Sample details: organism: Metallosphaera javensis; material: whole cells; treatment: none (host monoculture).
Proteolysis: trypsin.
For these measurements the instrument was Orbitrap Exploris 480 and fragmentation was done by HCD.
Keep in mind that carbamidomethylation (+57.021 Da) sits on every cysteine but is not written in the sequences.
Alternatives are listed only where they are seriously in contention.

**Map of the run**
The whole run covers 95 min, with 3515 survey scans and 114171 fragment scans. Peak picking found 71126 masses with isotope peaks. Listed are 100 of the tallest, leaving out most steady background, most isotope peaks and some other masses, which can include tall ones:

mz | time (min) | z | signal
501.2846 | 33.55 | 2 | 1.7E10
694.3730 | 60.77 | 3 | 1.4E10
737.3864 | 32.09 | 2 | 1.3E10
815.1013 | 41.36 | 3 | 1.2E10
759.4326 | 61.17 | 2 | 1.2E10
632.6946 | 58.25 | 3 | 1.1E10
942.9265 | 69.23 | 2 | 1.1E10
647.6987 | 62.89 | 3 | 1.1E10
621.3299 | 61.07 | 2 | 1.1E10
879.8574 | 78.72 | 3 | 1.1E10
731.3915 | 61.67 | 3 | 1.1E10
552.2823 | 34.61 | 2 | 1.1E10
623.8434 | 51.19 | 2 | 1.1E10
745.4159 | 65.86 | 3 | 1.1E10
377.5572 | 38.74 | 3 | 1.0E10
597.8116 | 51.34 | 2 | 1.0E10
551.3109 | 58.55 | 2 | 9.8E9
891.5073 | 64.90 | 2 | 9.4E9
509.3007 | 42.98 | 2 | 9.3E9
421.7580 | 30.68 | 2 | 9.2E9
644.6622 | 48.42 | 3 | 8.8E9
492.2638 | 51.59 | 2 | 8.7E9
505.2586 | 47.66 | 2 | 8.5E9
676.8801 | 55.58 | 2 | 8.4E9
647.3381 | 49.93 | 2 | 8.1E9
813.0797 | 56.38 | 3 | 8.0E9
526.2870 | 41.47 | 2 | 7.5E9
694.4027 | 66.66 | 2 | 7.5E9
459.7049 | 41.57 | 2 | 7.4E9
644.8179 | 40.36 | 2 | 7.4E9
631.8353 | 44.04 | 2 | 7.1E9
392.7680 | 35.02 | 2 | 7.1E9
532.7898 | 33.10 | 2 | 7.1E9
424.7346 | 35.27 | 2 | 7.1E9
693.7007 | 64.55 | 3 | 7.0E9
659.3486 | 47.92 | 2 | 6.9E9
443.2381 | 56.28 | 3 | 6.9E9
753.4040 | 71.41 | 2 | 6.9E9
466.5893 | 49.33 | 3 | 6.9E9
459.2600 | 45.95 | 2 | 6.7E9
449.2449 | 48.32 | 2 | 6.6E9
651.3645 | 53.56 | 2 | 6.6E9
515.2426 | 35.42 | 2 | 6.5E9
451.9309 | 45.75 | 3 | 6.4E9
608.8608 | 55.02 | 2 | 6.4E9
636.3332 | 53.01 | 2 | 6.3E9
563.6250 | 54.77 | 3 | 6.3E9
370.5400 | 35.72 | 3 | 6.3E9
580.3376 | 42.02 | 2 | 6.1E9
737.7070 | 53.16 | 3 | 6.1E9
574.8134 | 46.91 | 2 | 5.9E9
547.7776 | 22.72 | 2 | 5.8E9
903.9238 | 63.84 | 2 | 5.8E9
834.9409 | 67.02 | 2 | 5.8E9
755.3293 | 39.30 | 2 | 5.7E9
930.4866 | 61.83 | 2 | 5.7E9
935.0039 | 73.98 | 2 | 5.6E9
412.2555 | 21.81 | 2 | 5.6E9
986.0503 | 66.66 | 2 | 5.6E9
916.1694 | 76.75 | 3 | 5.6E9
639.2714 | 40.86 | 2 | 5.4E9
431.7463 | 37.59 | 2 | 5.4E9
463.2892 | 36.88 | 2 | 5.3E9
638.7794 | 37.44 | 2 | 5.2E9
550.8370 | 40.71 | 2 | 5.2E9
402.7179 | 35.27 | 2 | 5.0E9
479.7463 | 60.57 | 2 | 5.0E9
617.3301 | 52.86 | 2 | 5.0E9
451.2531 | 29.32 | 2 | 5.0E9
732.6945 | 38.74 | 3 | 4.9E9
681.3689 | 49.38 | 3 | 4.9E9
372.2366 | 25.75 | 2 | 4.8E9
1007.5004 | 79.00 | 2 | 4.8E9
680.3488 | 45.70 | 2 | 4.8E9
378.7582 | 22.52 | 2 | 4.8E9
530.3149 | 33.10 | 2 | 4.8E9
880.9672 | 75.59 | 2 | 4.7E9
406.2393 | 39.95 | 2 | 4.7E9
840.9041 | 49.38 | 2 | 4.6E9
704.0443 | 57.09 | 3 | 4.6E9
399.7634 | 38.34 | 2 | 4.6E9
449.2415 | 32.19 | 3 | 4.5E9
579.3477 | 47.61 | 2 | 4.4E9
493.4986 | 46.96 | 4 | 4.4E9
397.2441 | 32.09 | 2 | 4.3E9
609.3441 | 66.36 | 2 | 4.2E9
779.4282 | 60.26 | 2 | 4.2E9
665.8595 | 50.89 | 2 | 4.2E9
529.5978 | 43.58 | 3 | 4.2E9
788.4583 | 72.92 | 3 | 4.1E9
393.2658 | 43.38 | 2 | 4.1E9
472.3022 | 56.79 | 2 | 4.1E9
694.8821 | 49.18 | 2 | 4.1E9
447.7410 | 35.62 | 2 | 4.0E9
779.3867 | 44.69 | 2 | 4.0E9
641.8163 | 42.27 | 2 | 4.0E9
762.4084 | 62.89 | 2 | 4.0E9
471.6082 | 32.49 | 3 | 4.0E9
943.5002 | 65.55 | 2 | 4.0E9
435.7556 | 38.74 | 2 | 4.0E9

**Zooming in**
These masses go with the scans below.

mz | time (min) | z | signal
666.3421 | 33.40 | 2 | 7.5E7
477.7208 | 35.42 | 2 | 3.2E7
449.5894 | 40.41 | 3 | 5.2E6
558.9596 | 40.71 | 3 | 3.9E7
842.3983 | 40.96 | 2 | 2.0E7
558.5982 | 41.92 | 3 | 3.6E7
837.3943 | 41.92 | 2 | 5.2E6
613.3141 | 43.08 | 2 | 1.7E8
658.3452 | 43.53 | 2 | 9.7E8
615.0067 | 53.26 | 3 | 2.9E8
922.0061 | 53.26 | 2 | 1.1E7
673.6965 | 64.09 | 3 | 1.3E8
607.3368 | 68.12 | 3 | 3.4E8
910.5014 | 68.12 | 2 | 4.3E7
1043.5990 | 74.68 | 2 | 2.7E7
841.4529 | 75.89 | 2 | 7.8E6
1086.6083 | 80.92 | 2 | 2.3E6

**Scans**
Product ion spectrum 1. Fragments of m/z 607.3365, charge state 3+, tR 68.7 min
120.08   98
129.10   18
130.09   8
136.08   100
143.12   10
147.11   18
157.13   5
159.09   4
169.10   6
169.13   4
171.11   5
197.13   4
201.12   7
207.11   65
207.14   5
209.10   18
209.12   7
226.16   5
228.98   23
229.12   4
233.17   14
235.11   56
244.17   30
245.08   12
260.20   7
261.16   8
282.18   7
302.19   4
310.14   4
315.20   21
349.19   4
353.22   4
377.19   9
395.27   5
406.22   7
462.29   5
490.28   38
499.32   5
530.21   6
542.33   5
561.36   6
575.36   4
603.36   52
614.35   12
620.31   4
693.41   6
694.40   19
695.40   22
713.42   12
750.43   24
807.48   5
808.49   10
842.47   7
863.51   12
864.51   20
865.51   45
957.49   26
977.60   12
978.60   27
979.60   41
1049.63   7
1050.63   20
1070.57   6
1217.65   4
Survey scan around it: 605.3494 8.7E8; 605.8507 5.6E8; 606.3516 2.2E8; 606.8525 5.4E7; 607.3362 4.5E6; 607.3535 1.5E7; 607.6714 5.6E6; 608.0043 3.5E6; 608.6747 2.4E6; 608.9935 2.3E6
Putative peptide: HAPAIIFIDEVDAIAPK
Match probability: 0.99
Peak labels: 147.11 is y1, 244.17 is y2, 315.20 is y3, 499.32 is y5, 614.35 is y6, 713.42 is y7, 842.47 is y8, 957.49 is y9, 1070.57 is y10, 1217.65 is y11, 209.10 is b2, 377.19 is b4, 490.28 is b5, 603.36 is b6, 302.19 is b6^2+, 750.43 is b7, 863.51 is b8, 129.10 is y1-H2O, 130.09 is y1-NH3, 226.16 is y2-H2O, 695.40 is y7-H2O, 169.10 is AP internal, 201.12 is ID-CO internal, 229.12 is ID internal, 233.17 is IF-CO internal, 245.08 is DE internal, 261.16 is IF internal, 282.18 is PAI internal, 353.22 is APAI internal, 395.27 is PAII internal, 542.33 is PAIIF internal, 120.08 is F immonium

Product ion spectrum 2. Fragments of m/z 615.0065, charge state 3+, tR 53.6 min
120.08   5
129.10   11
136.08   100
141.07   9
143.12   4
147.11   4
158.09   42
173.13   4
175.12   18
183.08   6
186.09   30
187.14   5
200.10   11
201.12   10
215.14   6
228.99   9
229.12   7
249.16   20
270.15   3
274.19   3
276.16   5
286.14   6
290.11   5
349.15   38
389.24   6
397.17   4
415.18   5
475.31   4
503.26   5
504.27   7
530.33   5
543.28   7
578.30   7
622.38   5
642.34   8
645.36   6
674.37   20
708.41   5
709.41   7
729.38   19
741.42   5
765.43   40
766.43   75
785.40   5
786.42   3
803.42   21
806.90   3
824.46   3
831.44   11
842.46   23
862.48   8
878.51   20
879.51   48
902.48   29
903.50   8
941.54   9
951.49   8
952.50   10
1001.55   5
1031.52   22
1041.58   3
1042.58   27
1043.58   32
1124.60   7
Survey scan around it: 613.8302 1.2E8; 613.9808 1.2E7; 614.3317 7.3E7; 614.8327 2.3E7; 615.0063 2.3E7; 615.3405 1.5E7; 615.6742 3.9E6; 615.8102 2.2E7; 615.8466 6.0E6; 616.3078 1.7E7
Putative peptide: VTVKGEDIVVEGIDLEK
Match probability: 0.99
Peak labels: 147.11 is y1, 276.16 is y2, 389.24 is y3, 504.27 is y4, 674.37 is y6, 803.42 is y7, 902.48 is y8, 1001.55 is y9, 201.12 is b2, 729.38 is b7, 842.46 is b8, 941.54 is b9, 129.10 is y1-H2O, 785.40 is y7-H2O, 824.46 is b8-H2O, 173.13 is a2

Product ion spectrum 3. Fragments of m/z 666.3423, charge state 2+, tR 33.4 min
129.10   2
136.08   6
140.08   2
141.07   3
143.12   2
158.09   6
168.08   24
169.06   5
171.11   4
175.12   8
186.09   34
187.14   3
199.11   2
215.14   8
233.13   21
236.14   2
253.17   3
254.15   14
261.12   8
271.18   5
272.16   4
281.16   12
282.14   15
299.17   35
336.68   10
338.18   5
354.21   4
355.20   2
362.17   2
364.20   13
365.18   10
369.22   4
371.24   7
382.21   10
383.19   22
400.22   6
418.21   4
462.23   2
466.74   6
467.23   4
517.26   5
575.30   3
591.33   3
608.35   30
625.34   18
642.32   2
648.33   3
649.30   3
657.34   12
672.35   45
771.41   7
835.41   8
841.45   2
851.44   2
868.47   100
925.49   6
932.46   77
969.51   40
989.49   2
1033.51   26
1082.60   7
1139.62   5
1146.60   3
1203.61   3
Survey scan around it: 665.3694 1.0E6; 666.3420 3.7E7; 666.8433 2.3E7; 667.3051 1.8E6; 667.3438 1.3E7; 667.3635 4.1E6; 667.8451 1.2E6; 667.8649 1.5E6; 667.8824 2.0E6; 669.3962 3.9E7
Putative peptide: QGITPYPGM[+15.9949]PVR
Match probability: 0.99
Peak labels: 175.12 is y1, 371.24 is y3, 575.30 is y5, 672.35 is y6, 336.68 is y6^2+, 835.41 is y7, 418.21 is y7^2+, 932.46 is y8, 466.74 is y8^2+, 1033.51 is y9, 517.26 is y9^2+, 1146.60 is y10, 1203.61 is y11, 186.09 is b2, 299.17 is b3, 400.22 is b4, 354.21 is y3-NH3, 608.35 is y6-CH4SO, 771.41 is y7-CH4SO, 868.47 is y8-CH4SO, 969.51 is y9-CH4SO, 1082.60 is y10-CH4SO, 1139.62 is y11-CH4SO, 168.08 is b2-H2O, 169.06 is b2-NH3, 281.16 is b3-H2O, 282.14 is b3-NH3, 382.21 is b4-H2O, 383.19 is b4-NH3, 642.32 is b6-H2O, 158.09 is a2, 271.18 is a3, 657.34 is p-H2O^2+, 143.12 is GI-CO internal, 171.11 is GI internal, 187.14 is IT-CO internal, 199.11 is TP internal, 215.14 is IT internal, 233.13 is PY-CO internal, 254.15 is GIT-H2O internal, 261.12 is PY internal, 272.16 is GIT internal, 362.17 is TPY internal, 136.08 is Y immonium

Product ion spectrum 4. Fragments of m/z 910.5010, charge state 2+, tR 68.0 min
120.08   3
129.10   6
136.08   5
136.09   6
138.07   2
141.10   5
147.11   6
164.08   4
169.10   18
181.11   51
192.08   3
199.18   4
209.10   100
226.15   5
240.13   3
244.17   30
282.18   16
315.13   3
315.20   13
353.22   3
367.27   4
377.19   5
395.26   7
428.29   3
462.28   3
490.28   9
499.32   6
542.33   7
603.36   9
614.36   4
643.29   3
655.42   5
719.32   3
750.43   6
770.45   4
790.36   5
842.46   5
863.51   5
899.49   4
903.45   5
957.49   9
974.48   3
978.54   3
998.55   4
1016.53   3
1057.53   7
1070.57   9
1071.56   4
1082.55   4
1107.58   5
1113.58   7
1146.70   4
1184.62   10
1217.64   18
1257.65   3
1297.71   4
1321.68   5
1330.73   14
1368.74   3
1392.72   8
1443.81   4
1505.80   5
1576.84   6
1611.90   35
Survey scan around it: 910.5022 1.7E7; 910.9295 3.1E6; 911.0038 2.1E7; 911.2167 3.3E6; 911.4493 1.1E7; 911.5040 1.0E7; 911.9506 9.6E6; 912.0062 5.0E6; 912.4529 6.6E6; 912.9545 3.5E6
The same neutral mass as scan 1, at another charge. Shared peaks include that scan's y2, y3, y5, y6, y8, y9, y10 and y11.
Putative peptide: HAPAIIFIDEVDAIAPK
Match probability: 0.99
Peak labels: 147.11 is y1, 244.17 is y2, 315.20 is y3, 428.29 is y4, 499.32 is y5, 614.36 is y6, 842.46 is y8, 957.49 is y9, 1070.57 is y10, 1217.64 is y11, 1330.73 is y12, 1443.81 is y13, 1611.90 is y15, 209.10 is b2, 377.19 is b4, 490.28 is b5, 603.36 is b6, 750.43 is b7, 863.51 is b8, 978.54 is b9, 1107.58 is b10, 1321.68 is b12, 1392.72 is b13, 1505.80 is b14, 1576.84 is b15, 129.10 is y1-H2O, 226.15 is y2-H2O, 181.11 is a2, 462.28 is a5, 141.10 is AP-CO internal, 169.10 is AP internal, 240.13 is APA internal, 282.18 is PAI internal, 353.22 is APAI internal, 395.26 is PAII internal, 542.33 is PAIIF internal, 655.42 is PAIIFI internal, 120.08 is F immonium

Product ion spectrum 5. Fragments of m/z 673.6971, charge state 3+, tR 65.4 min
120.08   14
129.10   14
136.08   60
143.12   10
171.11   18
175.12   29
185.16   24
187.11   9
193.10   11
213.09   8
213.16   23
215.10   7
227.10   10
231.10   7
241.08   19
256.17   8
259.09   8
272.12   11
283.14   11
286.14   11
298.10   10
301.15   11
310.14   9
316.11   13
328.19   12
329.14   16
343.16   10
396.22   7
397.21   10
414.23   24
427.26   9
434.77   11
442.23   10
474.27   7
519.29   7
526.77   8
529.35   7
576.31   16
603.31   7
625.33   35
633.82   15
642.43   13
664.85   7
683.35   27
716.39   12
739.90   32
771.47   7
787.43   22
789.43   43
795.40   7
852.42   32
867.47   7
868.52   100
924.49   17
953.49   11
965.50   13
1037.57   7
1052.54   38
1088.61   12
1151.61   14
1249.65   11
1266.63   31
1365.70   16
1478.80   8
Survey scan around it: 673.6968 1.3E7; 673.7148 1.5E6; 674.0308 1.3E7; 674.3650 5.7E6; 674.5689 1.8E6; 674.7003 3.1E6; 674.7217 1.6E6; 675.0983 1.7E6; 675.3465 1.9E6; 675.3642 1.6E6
Putative peptide: no peptide assigned

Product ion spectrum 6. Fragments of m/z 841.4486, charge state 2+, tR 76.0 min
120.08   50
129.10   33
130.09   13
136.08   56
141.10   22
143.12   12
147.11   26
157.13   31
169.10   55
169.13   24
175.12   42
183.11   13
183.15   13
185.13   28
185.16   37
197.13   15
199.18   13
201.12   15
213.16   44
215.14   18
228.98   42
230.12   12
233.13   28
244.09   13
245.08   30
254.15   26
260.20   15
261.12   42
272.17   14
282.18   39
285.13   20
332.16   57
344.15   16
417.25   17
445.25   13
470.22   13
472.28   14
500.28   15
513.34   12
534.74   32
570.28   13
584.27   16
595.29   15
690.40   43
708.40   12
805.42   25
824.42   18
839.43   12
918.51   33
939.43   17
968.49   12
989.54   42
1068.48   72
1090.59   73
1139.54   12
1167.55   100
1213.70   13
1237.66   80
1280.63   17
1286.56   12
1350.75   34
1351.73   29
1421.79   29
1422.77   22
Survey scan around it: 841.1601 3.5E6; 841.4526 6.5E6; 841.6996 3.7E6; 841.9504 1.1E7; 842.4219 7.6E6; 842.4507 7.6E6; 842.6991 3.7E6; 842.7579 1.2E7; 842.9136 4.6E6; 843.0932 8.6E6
Putative peptide: YPALFTALDATMVIR
Match probability: 0.99
Peak labels: 175.12 is y1, 690.40 is y6, 805.42 is y7, 918.51 is y8, 989.54 is y9, 1090.59 is y10, 1237.66 is y11, 1350.75 is y12, 1421.79 is y13, 261.12 is b2, 332.16 is b3, 445.25 is b4, 233.13 is a2, 417.25 is a4, 282.18 is PAL internal, 120.08 is F immonium, 136.08 is Y immonium

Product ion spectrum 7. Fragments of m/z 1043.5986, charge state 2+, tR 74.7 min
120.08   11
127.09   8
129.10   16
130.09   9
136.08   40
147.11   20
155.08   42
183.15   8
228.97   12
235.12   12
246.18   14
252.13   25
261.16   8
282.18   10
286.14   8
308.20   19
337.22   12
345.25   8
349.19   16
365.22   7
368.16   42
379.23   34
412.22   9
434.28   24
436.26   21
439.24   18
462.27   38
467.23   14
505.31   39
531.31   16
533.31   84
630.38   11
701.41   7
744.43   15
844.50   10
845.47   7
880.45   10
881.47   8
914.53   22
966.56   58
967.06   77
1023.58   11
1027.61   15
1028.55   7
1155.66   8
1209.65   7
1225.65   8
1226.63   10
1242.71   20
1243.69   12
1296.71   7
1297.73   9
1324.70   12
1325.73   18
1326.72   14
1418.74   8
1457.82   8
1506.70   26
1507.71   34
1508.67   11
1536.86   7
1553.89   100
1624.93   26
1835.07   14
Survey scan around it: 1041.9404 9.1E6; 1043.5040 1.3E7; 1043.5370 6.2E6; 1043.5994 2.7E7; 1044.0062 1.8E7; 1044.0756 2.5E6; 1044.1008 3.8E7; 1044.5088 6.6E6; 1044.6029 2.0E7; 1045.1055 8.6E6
Putative peptide: PGPPLAPTLSQLGLNVGEVVK
Match probability: 0.99
Peak labels: 147.11 is y1, 246.18 is y2, 345.25 is y3, 531.31 is y5, 630.38 is y6, 744.43 is y7, 914.53 is y9, 1027.61 is y10, 1242.71 is y12, 1553.89 is y15, 1624.93 is y16, 1835.07 is y18, 966.56 is y19^2+, 155.08 is b2, 252.13 is b3, 349.19 is b4, 462.27 is b5, 533.31 is b6, 844.50 is b9, 129.10 is y1-H2O, 130.09 is y1-NH3, 1536.86 is y15-NH3, 127.09 is a2, 434.28 is a5, 505.31 is a6, 282.18 is PLA internal, 286.14 is VGE internal, 308.20 is PPL internal, 365.22 is GPPL internal, 379.23 is PPLA internal, 967.06 is y19^2+ M+1

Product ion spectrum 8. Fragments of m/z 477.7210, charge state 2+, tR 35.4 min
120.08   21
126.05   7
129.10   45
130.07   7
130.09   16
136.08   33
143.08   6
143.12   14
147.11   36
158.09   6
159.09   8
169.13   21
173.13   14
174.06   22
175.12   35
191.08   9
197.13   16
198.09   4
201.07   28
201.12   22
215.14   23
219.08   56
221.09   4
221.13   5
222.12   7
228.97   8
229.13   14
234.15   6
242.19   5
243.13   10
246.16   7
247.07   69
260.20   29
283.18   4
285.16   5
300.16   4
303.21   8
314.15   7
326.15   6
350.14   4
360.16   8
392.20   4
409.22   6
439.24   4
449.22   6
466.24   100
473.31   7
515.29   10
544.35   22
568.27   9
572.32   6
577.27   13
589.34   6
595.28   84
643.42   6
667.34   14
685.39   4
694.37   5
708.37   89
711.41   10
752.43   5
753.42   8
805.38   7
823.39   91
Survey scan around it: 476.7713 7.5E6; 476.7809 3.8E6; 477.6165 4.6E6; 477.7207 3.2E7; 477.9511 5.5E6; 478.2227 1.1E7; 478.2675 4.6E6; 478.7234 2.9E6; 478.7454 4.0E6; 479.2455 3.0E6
Putative peptide: MDLEGYAR
Match probability: 0.99
Peak labels: 175.12 is y1, 246.16 is y2, 409.22 is y3, 466.24 is y4, 595.28 is y5, 708.37 is y6, 823.39 is y7, 247.07 is b2, 360.16 is b3, 158.09 is y1-NH3, 229.13 is y2-NH3, 392.20 is y3-NH3, 577.27 is y5-H2O, 805.38 is y7-H2O, 219.08 is a2, 215.14 is LE-CO internal, 243.13 is LE internal, 136.08 is Y immonium

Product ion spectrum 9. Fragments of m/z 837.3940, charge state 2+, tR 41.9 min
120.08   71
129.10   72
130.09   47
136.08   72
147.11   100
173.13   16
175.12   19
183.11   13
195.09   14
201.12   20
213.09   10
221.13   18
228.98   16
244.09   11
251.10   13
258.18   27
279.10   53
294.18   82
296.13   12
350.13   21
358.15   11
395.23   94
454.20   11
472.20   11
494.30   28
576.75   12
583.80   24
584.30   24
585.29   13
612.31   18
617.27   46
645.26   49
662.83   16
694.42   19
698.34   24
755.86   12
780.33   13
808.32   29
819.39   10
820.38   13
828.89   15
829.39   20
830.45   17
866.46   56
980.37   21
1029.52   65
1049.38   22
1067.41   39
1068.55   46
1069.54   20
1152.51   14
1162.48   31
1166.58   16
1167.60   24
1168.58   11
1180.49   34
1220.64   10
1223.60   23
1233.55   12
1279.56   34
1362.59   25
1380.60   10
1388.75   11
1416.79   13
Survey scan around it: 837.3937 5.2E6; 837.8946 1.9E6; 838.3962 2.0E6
Putative peptide: YDATGHYGDSIVTFK
Match probability: 0.99
Peak labels: 147.11 is y1, 294.18 is y2, 395.23 is y3, 494.30 is y4, 694.42 is y6, 866.46 is y8, 1029.52 is y9, 1166.58 is y10, 583.80 is y10^2+, 1223.60 is y11, 612.31 is y11^2+, 662.83 is y12^2+, 698.34 is y13^2+, 755.86 is y14^2+, 279.10 is b2, 350.13 is b3, 645.26 is b6, 808.32 is b7, 980.37 is b9, 1067.41 is b10, 1180.49 is b11, 1279.56 is b12, 1380.60 is b13, 129.10 is y1-H2O, 130.09 is y1-NH3, 1162.48 is b11-H2O, 1362.59 is b13-H2O, 251.10 is a2, 617.27 is a6, 780.33 is a7, 828.89 is p-NH3^2+, 173.13 is SI-CO internal, 183.11 is SI-H2O internal, 195.09 is GH internal, 201.12 is SI internal, 296.13 is TGH internal, 358.15 is GHY internal, 120.08 is F immonium, 136.08 is Y immonium, 584.30 is y10^2+ M+1, 829.39 is p-NH3^2+ M+1

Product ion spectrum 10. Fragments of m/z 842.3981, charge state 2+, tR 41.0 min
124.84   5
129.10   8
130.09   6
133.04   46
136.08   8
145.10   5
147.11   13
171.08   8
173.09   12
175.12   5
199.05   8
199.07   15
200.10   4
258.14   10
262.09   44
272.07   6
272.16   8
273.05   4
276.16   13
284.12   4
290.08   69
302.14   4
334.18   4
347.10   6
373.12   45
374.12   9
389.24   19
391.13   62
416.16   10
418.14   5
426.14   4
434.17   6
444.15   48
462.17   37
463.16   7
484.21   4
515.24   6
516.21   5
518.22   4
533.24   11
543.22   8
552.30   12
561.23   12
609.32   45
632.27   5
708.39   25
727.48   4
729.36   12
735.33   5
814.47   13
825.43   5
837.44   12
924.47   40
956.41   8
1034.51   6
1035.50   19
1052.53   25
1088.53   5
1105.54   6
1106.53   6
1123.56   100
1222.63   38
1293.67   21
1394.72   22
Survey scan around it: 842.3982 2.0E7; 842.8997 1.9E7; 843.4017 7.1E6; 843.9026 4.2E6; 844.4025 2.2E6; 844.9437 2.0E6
Putative peptide: CETAVAQSEVGYLEK
Match probability: 0.99
Peak labels: 147.11 is y1, 276.16 is y2, 389.24 is y3, 552.30 is y4, 609.32 is y5, 708.39 is y6, 837.44 is y7, 924.47 is y8, 1052.53 is y9, 1123.56 is y10, 1222.63 is y11, 1293.67 is y12, 1394.72 is y13, 290.08 is b2, 391.13 is b3, 462.17 is b4, 561.23 is b5, 632.27 is b6, 129.10 is y1-H2O, 130.09 is y1-NH3, 258.14 is y2-H2O, 1034.51 is y9-H2O, 1035.50 is y9-NH3, 1105.54 is y10-H2O, 1106.53 is y10-NH3, 272.07 is b2-H2O, 373.12 is b3-H2O, 444.15 is b4-H2O, 543.22 is b5-H2O, 133.04 is a1, 262.09 is a2, 434.17 is a4, 533.24 is a5, 145.10 is TA-CO internal, 173.09 is TA internal, 200.10 is AQ internal, 272.16 is TAV internal, 284.12 is ETA-H2O internal, 302.14 is ETA internal, 334.18 is GYL internal, 136.08 is Y immonium

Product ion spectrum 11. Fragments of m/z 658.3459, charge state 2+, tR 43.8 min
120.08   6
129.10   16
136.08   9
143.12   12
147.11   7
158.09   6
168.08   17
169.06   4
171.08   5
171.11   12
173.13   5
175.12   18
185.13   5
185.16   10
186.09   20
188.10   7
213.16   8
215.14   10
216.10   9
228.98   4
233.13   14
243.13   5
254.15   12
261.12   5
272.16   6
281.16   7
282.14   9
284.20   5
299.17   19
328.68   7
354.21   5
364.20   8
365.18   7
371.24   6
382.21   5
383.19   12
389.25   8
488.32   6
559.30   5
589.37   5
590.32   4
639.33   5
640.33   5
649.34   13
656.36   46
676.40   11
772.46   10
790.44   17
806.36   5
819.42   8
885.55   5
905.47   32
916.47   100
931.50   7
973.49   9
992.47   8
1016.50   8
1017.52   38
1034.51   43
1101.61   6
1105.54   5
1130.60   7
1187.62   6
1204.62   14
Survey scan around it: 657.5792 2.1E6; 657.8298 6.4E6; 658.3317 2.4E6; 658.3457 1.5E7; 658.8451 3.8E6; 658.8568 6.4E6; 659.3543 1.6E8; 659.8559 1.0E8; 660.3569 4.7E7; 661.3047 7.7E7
Relative to scan 3, the neutral mass is about 15.99 Da lighter. The peaks in common include scan 3's b2, b3, y1 and y3. Shifted by that mass, divided by the ion's charge: scan 3's y5 to 559.30, y6 to 656.36, y6^2+ to 328.68, y7 to 819.42, y8 to 916.47.
Putative peptide: QGITPYPGMPVR
Match probability: 0.99
Peak labels: 175.12 is y1, 371.24 is y3, 559.30 is y5, 656.36 is y6, 328.68 is y6^2+, 819.42 is y7, 916.47 is y8, 1017.52 is y9, 1130.60 is y10, 1187.62 is y11, 186.09 is b2, 299.17 is b3, 354.21 is y3-NH3, 639.33 is y6-NH3, 168.08 is b2-H2O, 169.06 is b2-NH3, 281.16 is b3-H2O, 282.14 is b3-NH3, 382.21 is b4-H2O, 383.19 is b4-NH3, 158.09 is a2, 649.34 is p-H2O^2+, 143.12 is GI-CO internal, 171.11 is GI internal, 215.14 is IT internal, 233.13 is PY-CO internal, 254.15 is GIT-H2O internal, 261.12 is PY internal, 272.16 is GIT internal, 136.08 is Y immonium

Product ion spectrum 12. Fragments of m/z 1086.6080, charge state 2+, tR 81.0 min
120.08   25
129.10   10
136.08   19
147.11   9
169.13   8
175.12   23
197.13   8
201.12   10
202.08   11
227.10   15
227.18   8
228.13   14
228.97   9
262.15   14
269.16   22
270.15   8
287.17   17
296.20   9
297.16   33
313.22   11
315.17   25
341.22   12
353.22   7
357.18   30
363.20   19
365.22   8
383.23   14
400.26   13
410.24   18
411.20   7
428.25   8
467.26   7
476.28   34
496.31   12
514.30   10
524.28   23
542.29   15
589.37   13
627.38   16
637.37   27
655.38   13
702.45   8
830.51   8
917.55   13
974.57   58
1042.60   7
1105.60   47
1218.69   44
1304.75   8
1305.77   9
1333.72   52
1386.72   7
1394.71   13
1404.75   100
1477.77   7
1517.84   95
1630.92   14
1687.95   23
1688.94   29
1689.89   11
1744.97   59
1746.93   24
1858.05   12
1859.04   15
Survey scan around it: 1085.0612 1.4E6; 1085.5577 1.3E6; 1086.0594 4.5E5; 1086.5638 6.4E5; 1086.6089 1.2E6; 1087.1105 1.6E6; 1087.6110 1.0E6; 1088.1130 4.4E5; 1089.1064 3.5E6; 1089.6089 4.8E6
Putative peptide: unidentified

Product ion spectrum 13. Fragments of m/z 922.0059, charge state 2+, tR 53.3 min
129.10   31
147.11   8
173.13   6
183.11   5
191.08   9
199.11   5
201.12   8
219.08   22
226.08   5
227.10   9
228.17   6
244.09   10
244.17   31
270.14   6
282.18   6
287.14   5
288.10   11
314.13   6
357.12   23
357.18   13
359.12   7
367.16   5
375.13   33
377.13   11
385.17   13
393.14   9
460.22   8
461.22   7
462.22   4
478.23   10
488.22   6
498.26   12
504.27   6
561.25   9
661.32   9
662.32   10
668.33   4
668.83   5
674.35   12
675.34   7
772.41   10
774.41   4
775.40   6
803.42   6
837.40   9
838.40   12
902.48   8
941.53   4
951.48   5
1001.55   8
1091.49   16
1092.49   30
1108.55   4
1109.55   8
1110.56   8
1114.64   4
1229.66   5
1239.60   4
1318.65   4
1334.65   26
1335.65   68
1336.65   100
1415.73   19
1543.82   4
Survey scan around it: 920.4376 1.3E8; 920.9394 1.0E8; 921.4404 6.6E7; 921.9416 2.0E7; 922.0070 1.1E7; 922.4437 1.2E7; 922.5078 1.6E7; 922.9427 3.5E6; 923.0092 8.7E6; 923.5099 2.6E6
The same neutral mass as scan 2, in a different charge state and at about the same time. The peaks in common include that scan's b2, b9, y1, y4, y7, y8 and y9.
Putative peptide: VTVKGEDIVVEGIDLEK
Match probability: 0.90
Peak labels: 147.11 is y1, 504.27 is y4, 803.42 is y7, 902.48 is y8, 1001.55 is y9, 1114.64 is y10, 1229.66 is y11, 1415.73 is y13, 1543.82 is y14, 772.41 is y14^2+, 201.12 is b2, 941.53 is b9, 129.10 is y1-H2O, 183.11 is b2-H2O, 282.18 is b3-H2O, 173.13 is a2
Likely interfering peptide: MSSSIPESAIYLSDDPK (2+), giving 219.08 is b2, 244.17 is y2, 393.14 is b4, 561.25 is y5, 837.40 is y7, 1108.55 is y10, 1334.65 is y12

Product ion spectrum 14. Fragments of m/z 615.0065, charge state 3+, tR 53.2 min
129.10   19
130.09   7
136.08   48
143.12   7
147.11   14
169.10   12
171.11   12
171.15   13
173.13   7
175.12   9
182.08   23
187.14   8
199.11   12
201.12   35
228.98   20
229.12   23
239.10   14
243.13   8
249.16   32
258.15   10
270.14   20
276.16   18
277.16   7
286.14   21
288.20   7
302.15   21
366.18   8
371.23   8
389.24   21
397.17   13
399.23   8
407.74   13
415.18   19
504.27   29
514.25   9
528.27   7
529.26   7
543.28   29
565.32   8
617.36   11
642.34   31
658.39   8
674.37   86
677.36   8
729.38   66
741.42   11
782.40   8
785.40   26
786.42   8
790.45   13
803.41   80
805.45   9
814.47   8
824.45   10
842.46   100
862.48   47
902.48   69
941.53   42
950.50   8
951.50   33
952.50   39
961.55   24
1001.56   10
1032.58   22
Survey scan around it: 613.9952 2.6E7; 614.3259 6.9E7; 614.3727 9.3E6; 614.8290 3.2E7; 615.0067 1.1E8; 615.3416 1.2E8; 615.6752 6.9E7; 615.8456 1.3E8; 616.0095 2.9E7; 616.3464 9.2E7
Same precursor as scan 2 and at about the same time. The peaks in common include that scan's y1, y2, y3, y4, y6, y7, y8 and y9.
Putative peptide: VTVKGEDIVVEGIDLEK
Match probability: 0.99
Peak labels: 147.11 is y1, 276.16 is y2, 389.24 is y3, 504.27 is y4, 617.36 is y5, 674.37 is y6, 803.41 is y7, 902.48 is y8, 1001.56 is y9, 201.12 is b2, 729.38 is b7, 842.46 is b8, 941.53 is b9, 129.10 is y1-H2O, 130.09 is y1-NH3, 258.15 is y2-H2O, 371.23 is y3-H2O, 785.40 is y7-H2O, 824.45 is b8-H2O, 173.13 is a2, 814.47 is a8, 143.12 is GI-CO internal, 171.11 is GI internal, 229.12 is DI internal, 243.13 is LE internal, 286.14 is VEG internal, 399.23 is VEGI internal, 415.18 is GEDI internal
Likely interfering peptide: TPAVGFAIGIER (2+), giving 175.12 is y1, 199.11 is b2, 270.14 is b3, 658.39 is y6, 805.45 is y7, 862.48 is y8, 961.55 is y9, 1032.58 is y10

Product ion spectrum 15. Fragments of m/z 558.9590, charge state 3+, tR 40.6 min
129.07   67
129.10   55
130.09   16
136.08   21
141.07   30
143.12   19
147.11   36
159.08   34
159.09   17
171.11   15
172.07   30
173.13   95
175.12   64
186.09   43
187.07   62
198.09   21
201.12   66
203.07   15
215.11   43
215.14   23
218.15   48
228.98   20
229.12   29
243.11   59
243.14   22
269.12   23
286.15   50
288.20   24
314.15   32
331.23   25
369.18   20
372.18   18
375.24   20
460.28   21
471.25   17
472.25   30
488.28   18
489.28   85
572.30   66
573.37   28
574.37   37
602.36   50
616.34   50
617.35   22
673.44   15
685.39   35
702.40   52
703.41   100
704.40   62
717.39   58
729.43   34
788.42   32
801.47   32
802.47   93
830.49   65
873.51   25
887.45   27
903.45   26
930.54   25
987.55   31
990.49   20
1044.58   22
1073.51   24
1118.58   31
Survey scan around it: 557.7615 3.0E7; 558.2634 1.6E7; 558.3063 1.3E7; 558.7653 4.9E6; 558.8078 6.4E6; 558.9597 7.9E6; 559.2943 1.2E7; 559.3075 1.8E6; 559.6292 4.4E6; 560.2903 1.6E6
Putative peptide: KSIGADISDADINSIR
Match probability: 0.99
Peak labels: 175.12 is y1, 288.20 is y2, 375.24 is y3, 489.28 is y4, 602.36 is y5, 717.39 is y6, 788.42 is y7, 903.45 is y8, 990.49 is y9, 572.30 is b6, 685.39 is b7, 887.45 is b9, 1073.51 is b11, 472.25 is y4-NH3

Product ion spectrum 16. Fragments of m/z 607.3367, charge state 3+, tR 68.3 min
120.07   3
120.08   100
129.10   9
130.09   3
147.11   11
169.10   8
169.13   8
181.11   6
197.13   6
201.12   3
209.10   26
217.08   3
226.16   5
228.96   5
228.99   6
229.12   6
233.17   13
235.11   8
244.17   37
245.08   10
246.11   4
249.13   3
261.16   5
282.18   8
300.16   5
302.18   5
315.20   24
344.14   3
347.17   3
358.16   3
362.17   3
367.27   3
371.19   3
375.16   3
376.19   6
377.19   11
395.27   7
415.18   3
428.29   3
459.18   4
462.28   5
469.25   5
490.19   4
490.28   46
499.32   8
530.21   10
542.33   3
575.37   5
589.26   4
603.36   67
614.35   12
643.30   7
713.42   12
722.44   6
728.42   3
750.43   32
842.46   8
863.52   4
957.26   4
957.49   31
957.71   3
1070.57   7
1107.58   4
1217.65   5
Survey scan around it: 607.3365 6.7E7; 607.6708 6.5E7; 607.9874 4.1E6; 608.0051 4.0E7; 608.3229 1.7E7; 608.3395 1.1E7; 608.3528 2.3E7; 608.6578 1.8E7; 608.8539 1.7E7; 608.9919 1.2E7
The same precursor as scan 1 and at about the same time. The peaks in common include scan 1's y3, y5, y6, y7, y8, y9, y10 and y11.
Putative peptide: HAPAIIFIDEVDAIAPK
Match probability: 0.99
Peak labels: 147.11 is y1, 244.17 is y2, 315.20 is y3, 428.29 is y4, 499.32 is y5, 614.35 is y6, 713.42 is y7, 842.46 is y8, 957.49 is y9, 1070.57 is y10, 1217.65 is y11, 209.10 is b2, 377.19 is b4, 490.28 is b5, 603.36 is b6, 302.18 is b6^2+, 750.43 is b7, 863.52 is b8, 1107.58 is b10, 129.10 is y1-H2O, 130.09 is y1-NH3, 226.16 is y2-H2O, 181.11 is a2, 462.28 is a5, 575.37 is a6, 722.44 is a7, 169.10 is AP internal, 201.12 is ID-CO internal, 217.08 is DE-CO internal, 229.12 is ID internal, 233.17 is IF-CO internal, 245.08 is DE internal, 261.16 is IF internal, 282.18 is PAI internal, 300.16 is DAI internal, 344.14 is DEV internal, 358.16 is IDE internal, 371.19 is DAIA internal, 376.19 is FID internal, 395.27 is PAII internal, 415.18 is EVDA internal, 542.33 is PAIIF internal, 120.08 is F immonium

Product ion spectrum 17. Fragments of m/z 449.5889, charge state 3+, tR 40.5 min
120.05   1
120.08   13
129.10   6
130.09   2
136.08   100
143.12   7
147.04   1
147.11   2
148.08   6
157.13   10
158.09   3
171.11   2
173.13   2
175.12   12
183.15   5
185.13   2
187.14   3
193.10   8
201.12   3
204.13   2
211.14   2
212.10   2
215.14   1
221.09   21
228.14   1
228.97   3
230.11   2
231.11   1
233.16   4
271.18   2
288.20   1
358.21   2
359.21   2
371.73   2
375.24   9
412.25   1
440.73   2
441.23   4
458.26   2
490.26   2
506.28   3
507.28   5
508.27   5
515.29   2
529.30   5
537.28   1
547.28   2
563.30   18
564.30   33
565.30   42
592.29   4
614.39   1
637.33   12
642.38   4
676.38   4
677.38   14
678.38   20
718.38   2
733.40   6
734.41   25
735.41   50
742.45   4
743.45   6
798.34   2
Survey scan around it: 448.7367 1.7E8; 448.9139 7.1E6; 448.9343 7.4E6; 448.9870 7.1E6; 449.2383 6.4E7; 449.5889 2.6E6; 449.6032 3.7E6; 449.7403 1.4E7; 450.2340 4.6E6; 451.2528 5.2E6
Putative peptide: K[+14.0157]SLDALLSATEGK
Match probability: 0.35
Alternative assignments: other (0.65)
Peak labels: 147.11 is y1, 204.13 is y2, 592.29 is y6, 458.26 is b4, 529.30 is b5, 642.38 is b6, 129.10 is y1-H2O, 130.09 is y1-NH3, 614.39 is a6

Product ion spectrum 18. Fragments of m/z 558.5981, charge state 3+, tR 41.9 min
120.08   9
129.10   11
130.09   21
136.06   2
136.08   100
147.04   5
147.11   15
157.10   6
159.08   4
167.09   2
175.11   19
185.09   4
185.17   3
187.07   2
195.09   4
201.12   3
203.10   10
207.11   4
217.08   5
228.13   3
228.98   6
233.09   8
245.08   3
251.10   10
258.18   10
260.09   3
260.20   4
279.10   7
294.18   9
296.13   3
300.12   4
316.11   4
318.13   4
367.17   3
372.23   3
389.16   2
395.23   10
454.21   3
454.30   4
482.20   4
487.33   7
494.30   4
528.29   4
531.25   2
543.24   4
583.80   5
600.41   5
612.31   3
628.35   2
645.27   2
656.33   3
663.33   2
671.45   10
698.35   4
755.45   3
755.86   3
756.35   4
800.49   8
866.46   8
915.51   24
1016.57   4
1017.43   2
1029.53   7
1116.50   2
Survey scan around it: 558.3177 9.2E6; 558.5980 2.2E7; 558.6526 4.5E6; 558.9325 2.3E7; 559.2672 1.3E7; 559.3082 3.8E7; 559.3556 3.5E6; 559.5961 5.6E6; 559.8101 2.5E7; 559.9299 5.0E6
The same neutral mass as scan 9, in a different charge state and at about the same time. The peaks in common include that scan's y3, y4, y8, y9, y10^2+, y11^2+, y13^2+ and y14^2+.
Putative peptide: YDATGHYGDSIVTFK
Match probability: 0.99
Peak labels: 147.11 is y1, 294.18 is y2, 395.23 is y3, 494.30 is y4, 866.46 is y8, 1029.53 is y9, 583.80 is y10^2+, 612.31 is y11^2+, 698.35 is y13^2+, 755.86 is y14^2+, 279.10 is b2, 645.27 is b6, 129.10 is y1-H2O, 130.09 is y1-NH3, 251.10 is a2, 159.08 is TG internal, 167.09 is GH-CO internal, 187.07 is DA internal, 195.09 is GH internal, 201.12 is SI internal, 260.09 is GDS internal, 296.13 is TGH internal, 367.17 is ATGH internal, 120.08 is F immonium, 136.08 is Y immonium

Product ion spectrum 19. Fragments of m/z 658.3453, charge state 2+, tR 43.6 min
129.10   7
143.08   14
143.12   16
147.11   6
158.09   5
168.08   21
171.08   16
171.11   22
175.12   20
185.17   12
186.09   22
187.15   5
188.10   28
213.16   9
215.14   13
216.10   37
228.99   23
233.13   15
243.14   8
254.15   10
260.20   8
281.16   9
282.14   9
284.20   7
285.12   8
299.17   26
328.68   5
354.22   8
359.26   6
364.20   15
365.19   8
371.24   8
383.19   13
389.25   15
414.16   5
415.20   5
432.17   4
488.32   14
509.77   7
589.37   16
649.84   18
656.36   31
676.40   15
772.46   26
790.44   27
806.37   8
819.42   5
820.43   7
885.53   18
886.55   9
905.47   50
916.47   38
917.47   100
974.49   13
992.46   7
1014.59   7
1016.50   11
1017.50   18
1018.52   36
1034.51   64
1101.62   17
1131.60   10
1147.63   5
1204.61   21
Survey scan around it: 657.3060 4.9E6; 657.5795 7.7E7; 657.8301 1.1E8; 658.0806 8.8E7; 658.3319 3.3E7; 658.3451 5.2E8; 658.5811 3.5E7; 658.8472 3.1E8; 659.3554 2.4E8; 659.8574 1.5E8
The same precursor as scan 11 and at about the same time. The peaks in common include scan 11's b3, y1, y3, y6, y6^2+, y7, y8 and y9.
Putative peptide: QGITPYPGMPVR
Match probability: 0.99
Peak labels: 175.12 is y1, 371.24 is y3, 656.36 is y6, 328.68 is y6^2+, 819.42 is y7, 916.47 is y8, 1017.50 is y9, 186.09 is b2, 299.17 is b3, 354.22 is y3-NH3, 168.08 is b2-H2O, 281.16 is b3-H2O, 282.14 is b3-NH3, 383.19 is b4-NH3, 158.09 is a2, 649.84 is p-NH3^2+

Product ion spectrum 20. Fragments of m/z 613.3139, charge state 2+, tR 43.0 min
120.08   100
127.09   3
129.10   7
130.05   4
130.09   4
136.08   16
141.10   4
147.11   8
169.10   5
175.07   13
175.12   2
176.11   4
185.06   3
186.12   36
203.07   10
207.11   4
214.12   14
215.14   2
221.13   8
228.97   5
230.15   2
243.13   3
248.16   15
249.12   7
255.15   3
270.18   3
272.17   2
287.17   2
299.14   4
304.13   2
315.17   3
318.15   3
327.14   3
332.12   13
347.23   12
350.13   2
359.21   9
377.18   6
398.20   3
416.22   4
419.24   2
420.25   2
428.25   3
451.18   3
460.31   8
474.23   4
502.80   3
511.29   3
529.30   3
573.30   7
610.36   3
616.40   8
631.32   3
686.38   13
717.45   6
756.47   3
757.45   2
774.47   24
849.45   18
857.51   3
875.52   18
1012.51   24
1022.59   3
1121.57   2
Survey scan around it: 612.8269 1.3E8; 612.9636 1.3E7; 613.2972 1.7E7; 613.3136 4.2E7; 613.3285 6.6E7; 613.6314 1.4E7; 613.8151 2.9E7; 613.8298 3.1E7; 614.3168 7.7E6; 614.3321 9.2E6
Putative peptide: NVYYLVDSPR
Match probability: 0.99
Peak labels: 175.12 is y1, 272.17 is y2, 359.21 is y3, 474.23 is y4, 573.30 is y5, 686.38 is y6, 849.45 is y7, 1012.51 is y8, 214.12 is b2, 377.18 is b3, 255.15 is y2-NH3, 416.22 is y7-H2O^2+, 186.12 is a2, 136.08 is Y immonium
Likely interfering peptide: DSFTGTGVIVTK (2+), giving 147.11 is y1, 203.07 is b2, 248.16 is y2, 347.23 is y3, 350.13 is b3, 451.18 is b4, 460.31 is y4, 616.40 is y6, 717.45 is y7, 774.47 is y8, 875.52 is y9, 1022.59 is y10

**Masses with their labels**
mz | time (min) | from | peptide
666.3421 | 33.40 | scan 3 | QGITPYPGM[+15.9949]PVR
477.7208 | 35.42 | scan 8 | MDLEGYAR
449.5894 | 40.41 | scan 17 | K[+14.0157]SLDALLSATEGK (only a guess)
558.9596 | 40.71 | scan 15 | KSIGADISDADINSIR
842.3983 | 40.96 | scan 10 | CETAVAQSEVGYLEK
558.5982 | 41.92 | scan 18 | YDATGHYGDSIVTFK
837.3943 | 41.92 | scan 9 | YDATGHYGDSIVTFK
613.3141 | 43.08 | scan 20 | NVYYLVDSPR
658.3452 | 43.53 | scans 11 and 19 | QGITPYPGMPVR
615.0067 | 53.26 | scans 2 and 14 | VTVKGEDIVVEGIDLEK
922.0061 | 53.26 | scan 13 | VTVKGEDIVVEGIDLEK
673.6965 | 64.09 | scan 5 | unassigned
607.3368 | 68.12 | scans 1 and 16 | HAPAIIFIDEVDAIAPK
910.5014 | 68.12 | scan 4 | HAPAIIFIDEVDAIAPK
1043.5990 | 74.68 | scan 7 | PGPPLAPTLSQLGLNVGEVVK
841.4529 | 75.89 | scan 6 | YPALFTALDATMVIR
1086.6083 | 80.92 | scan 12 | unassigned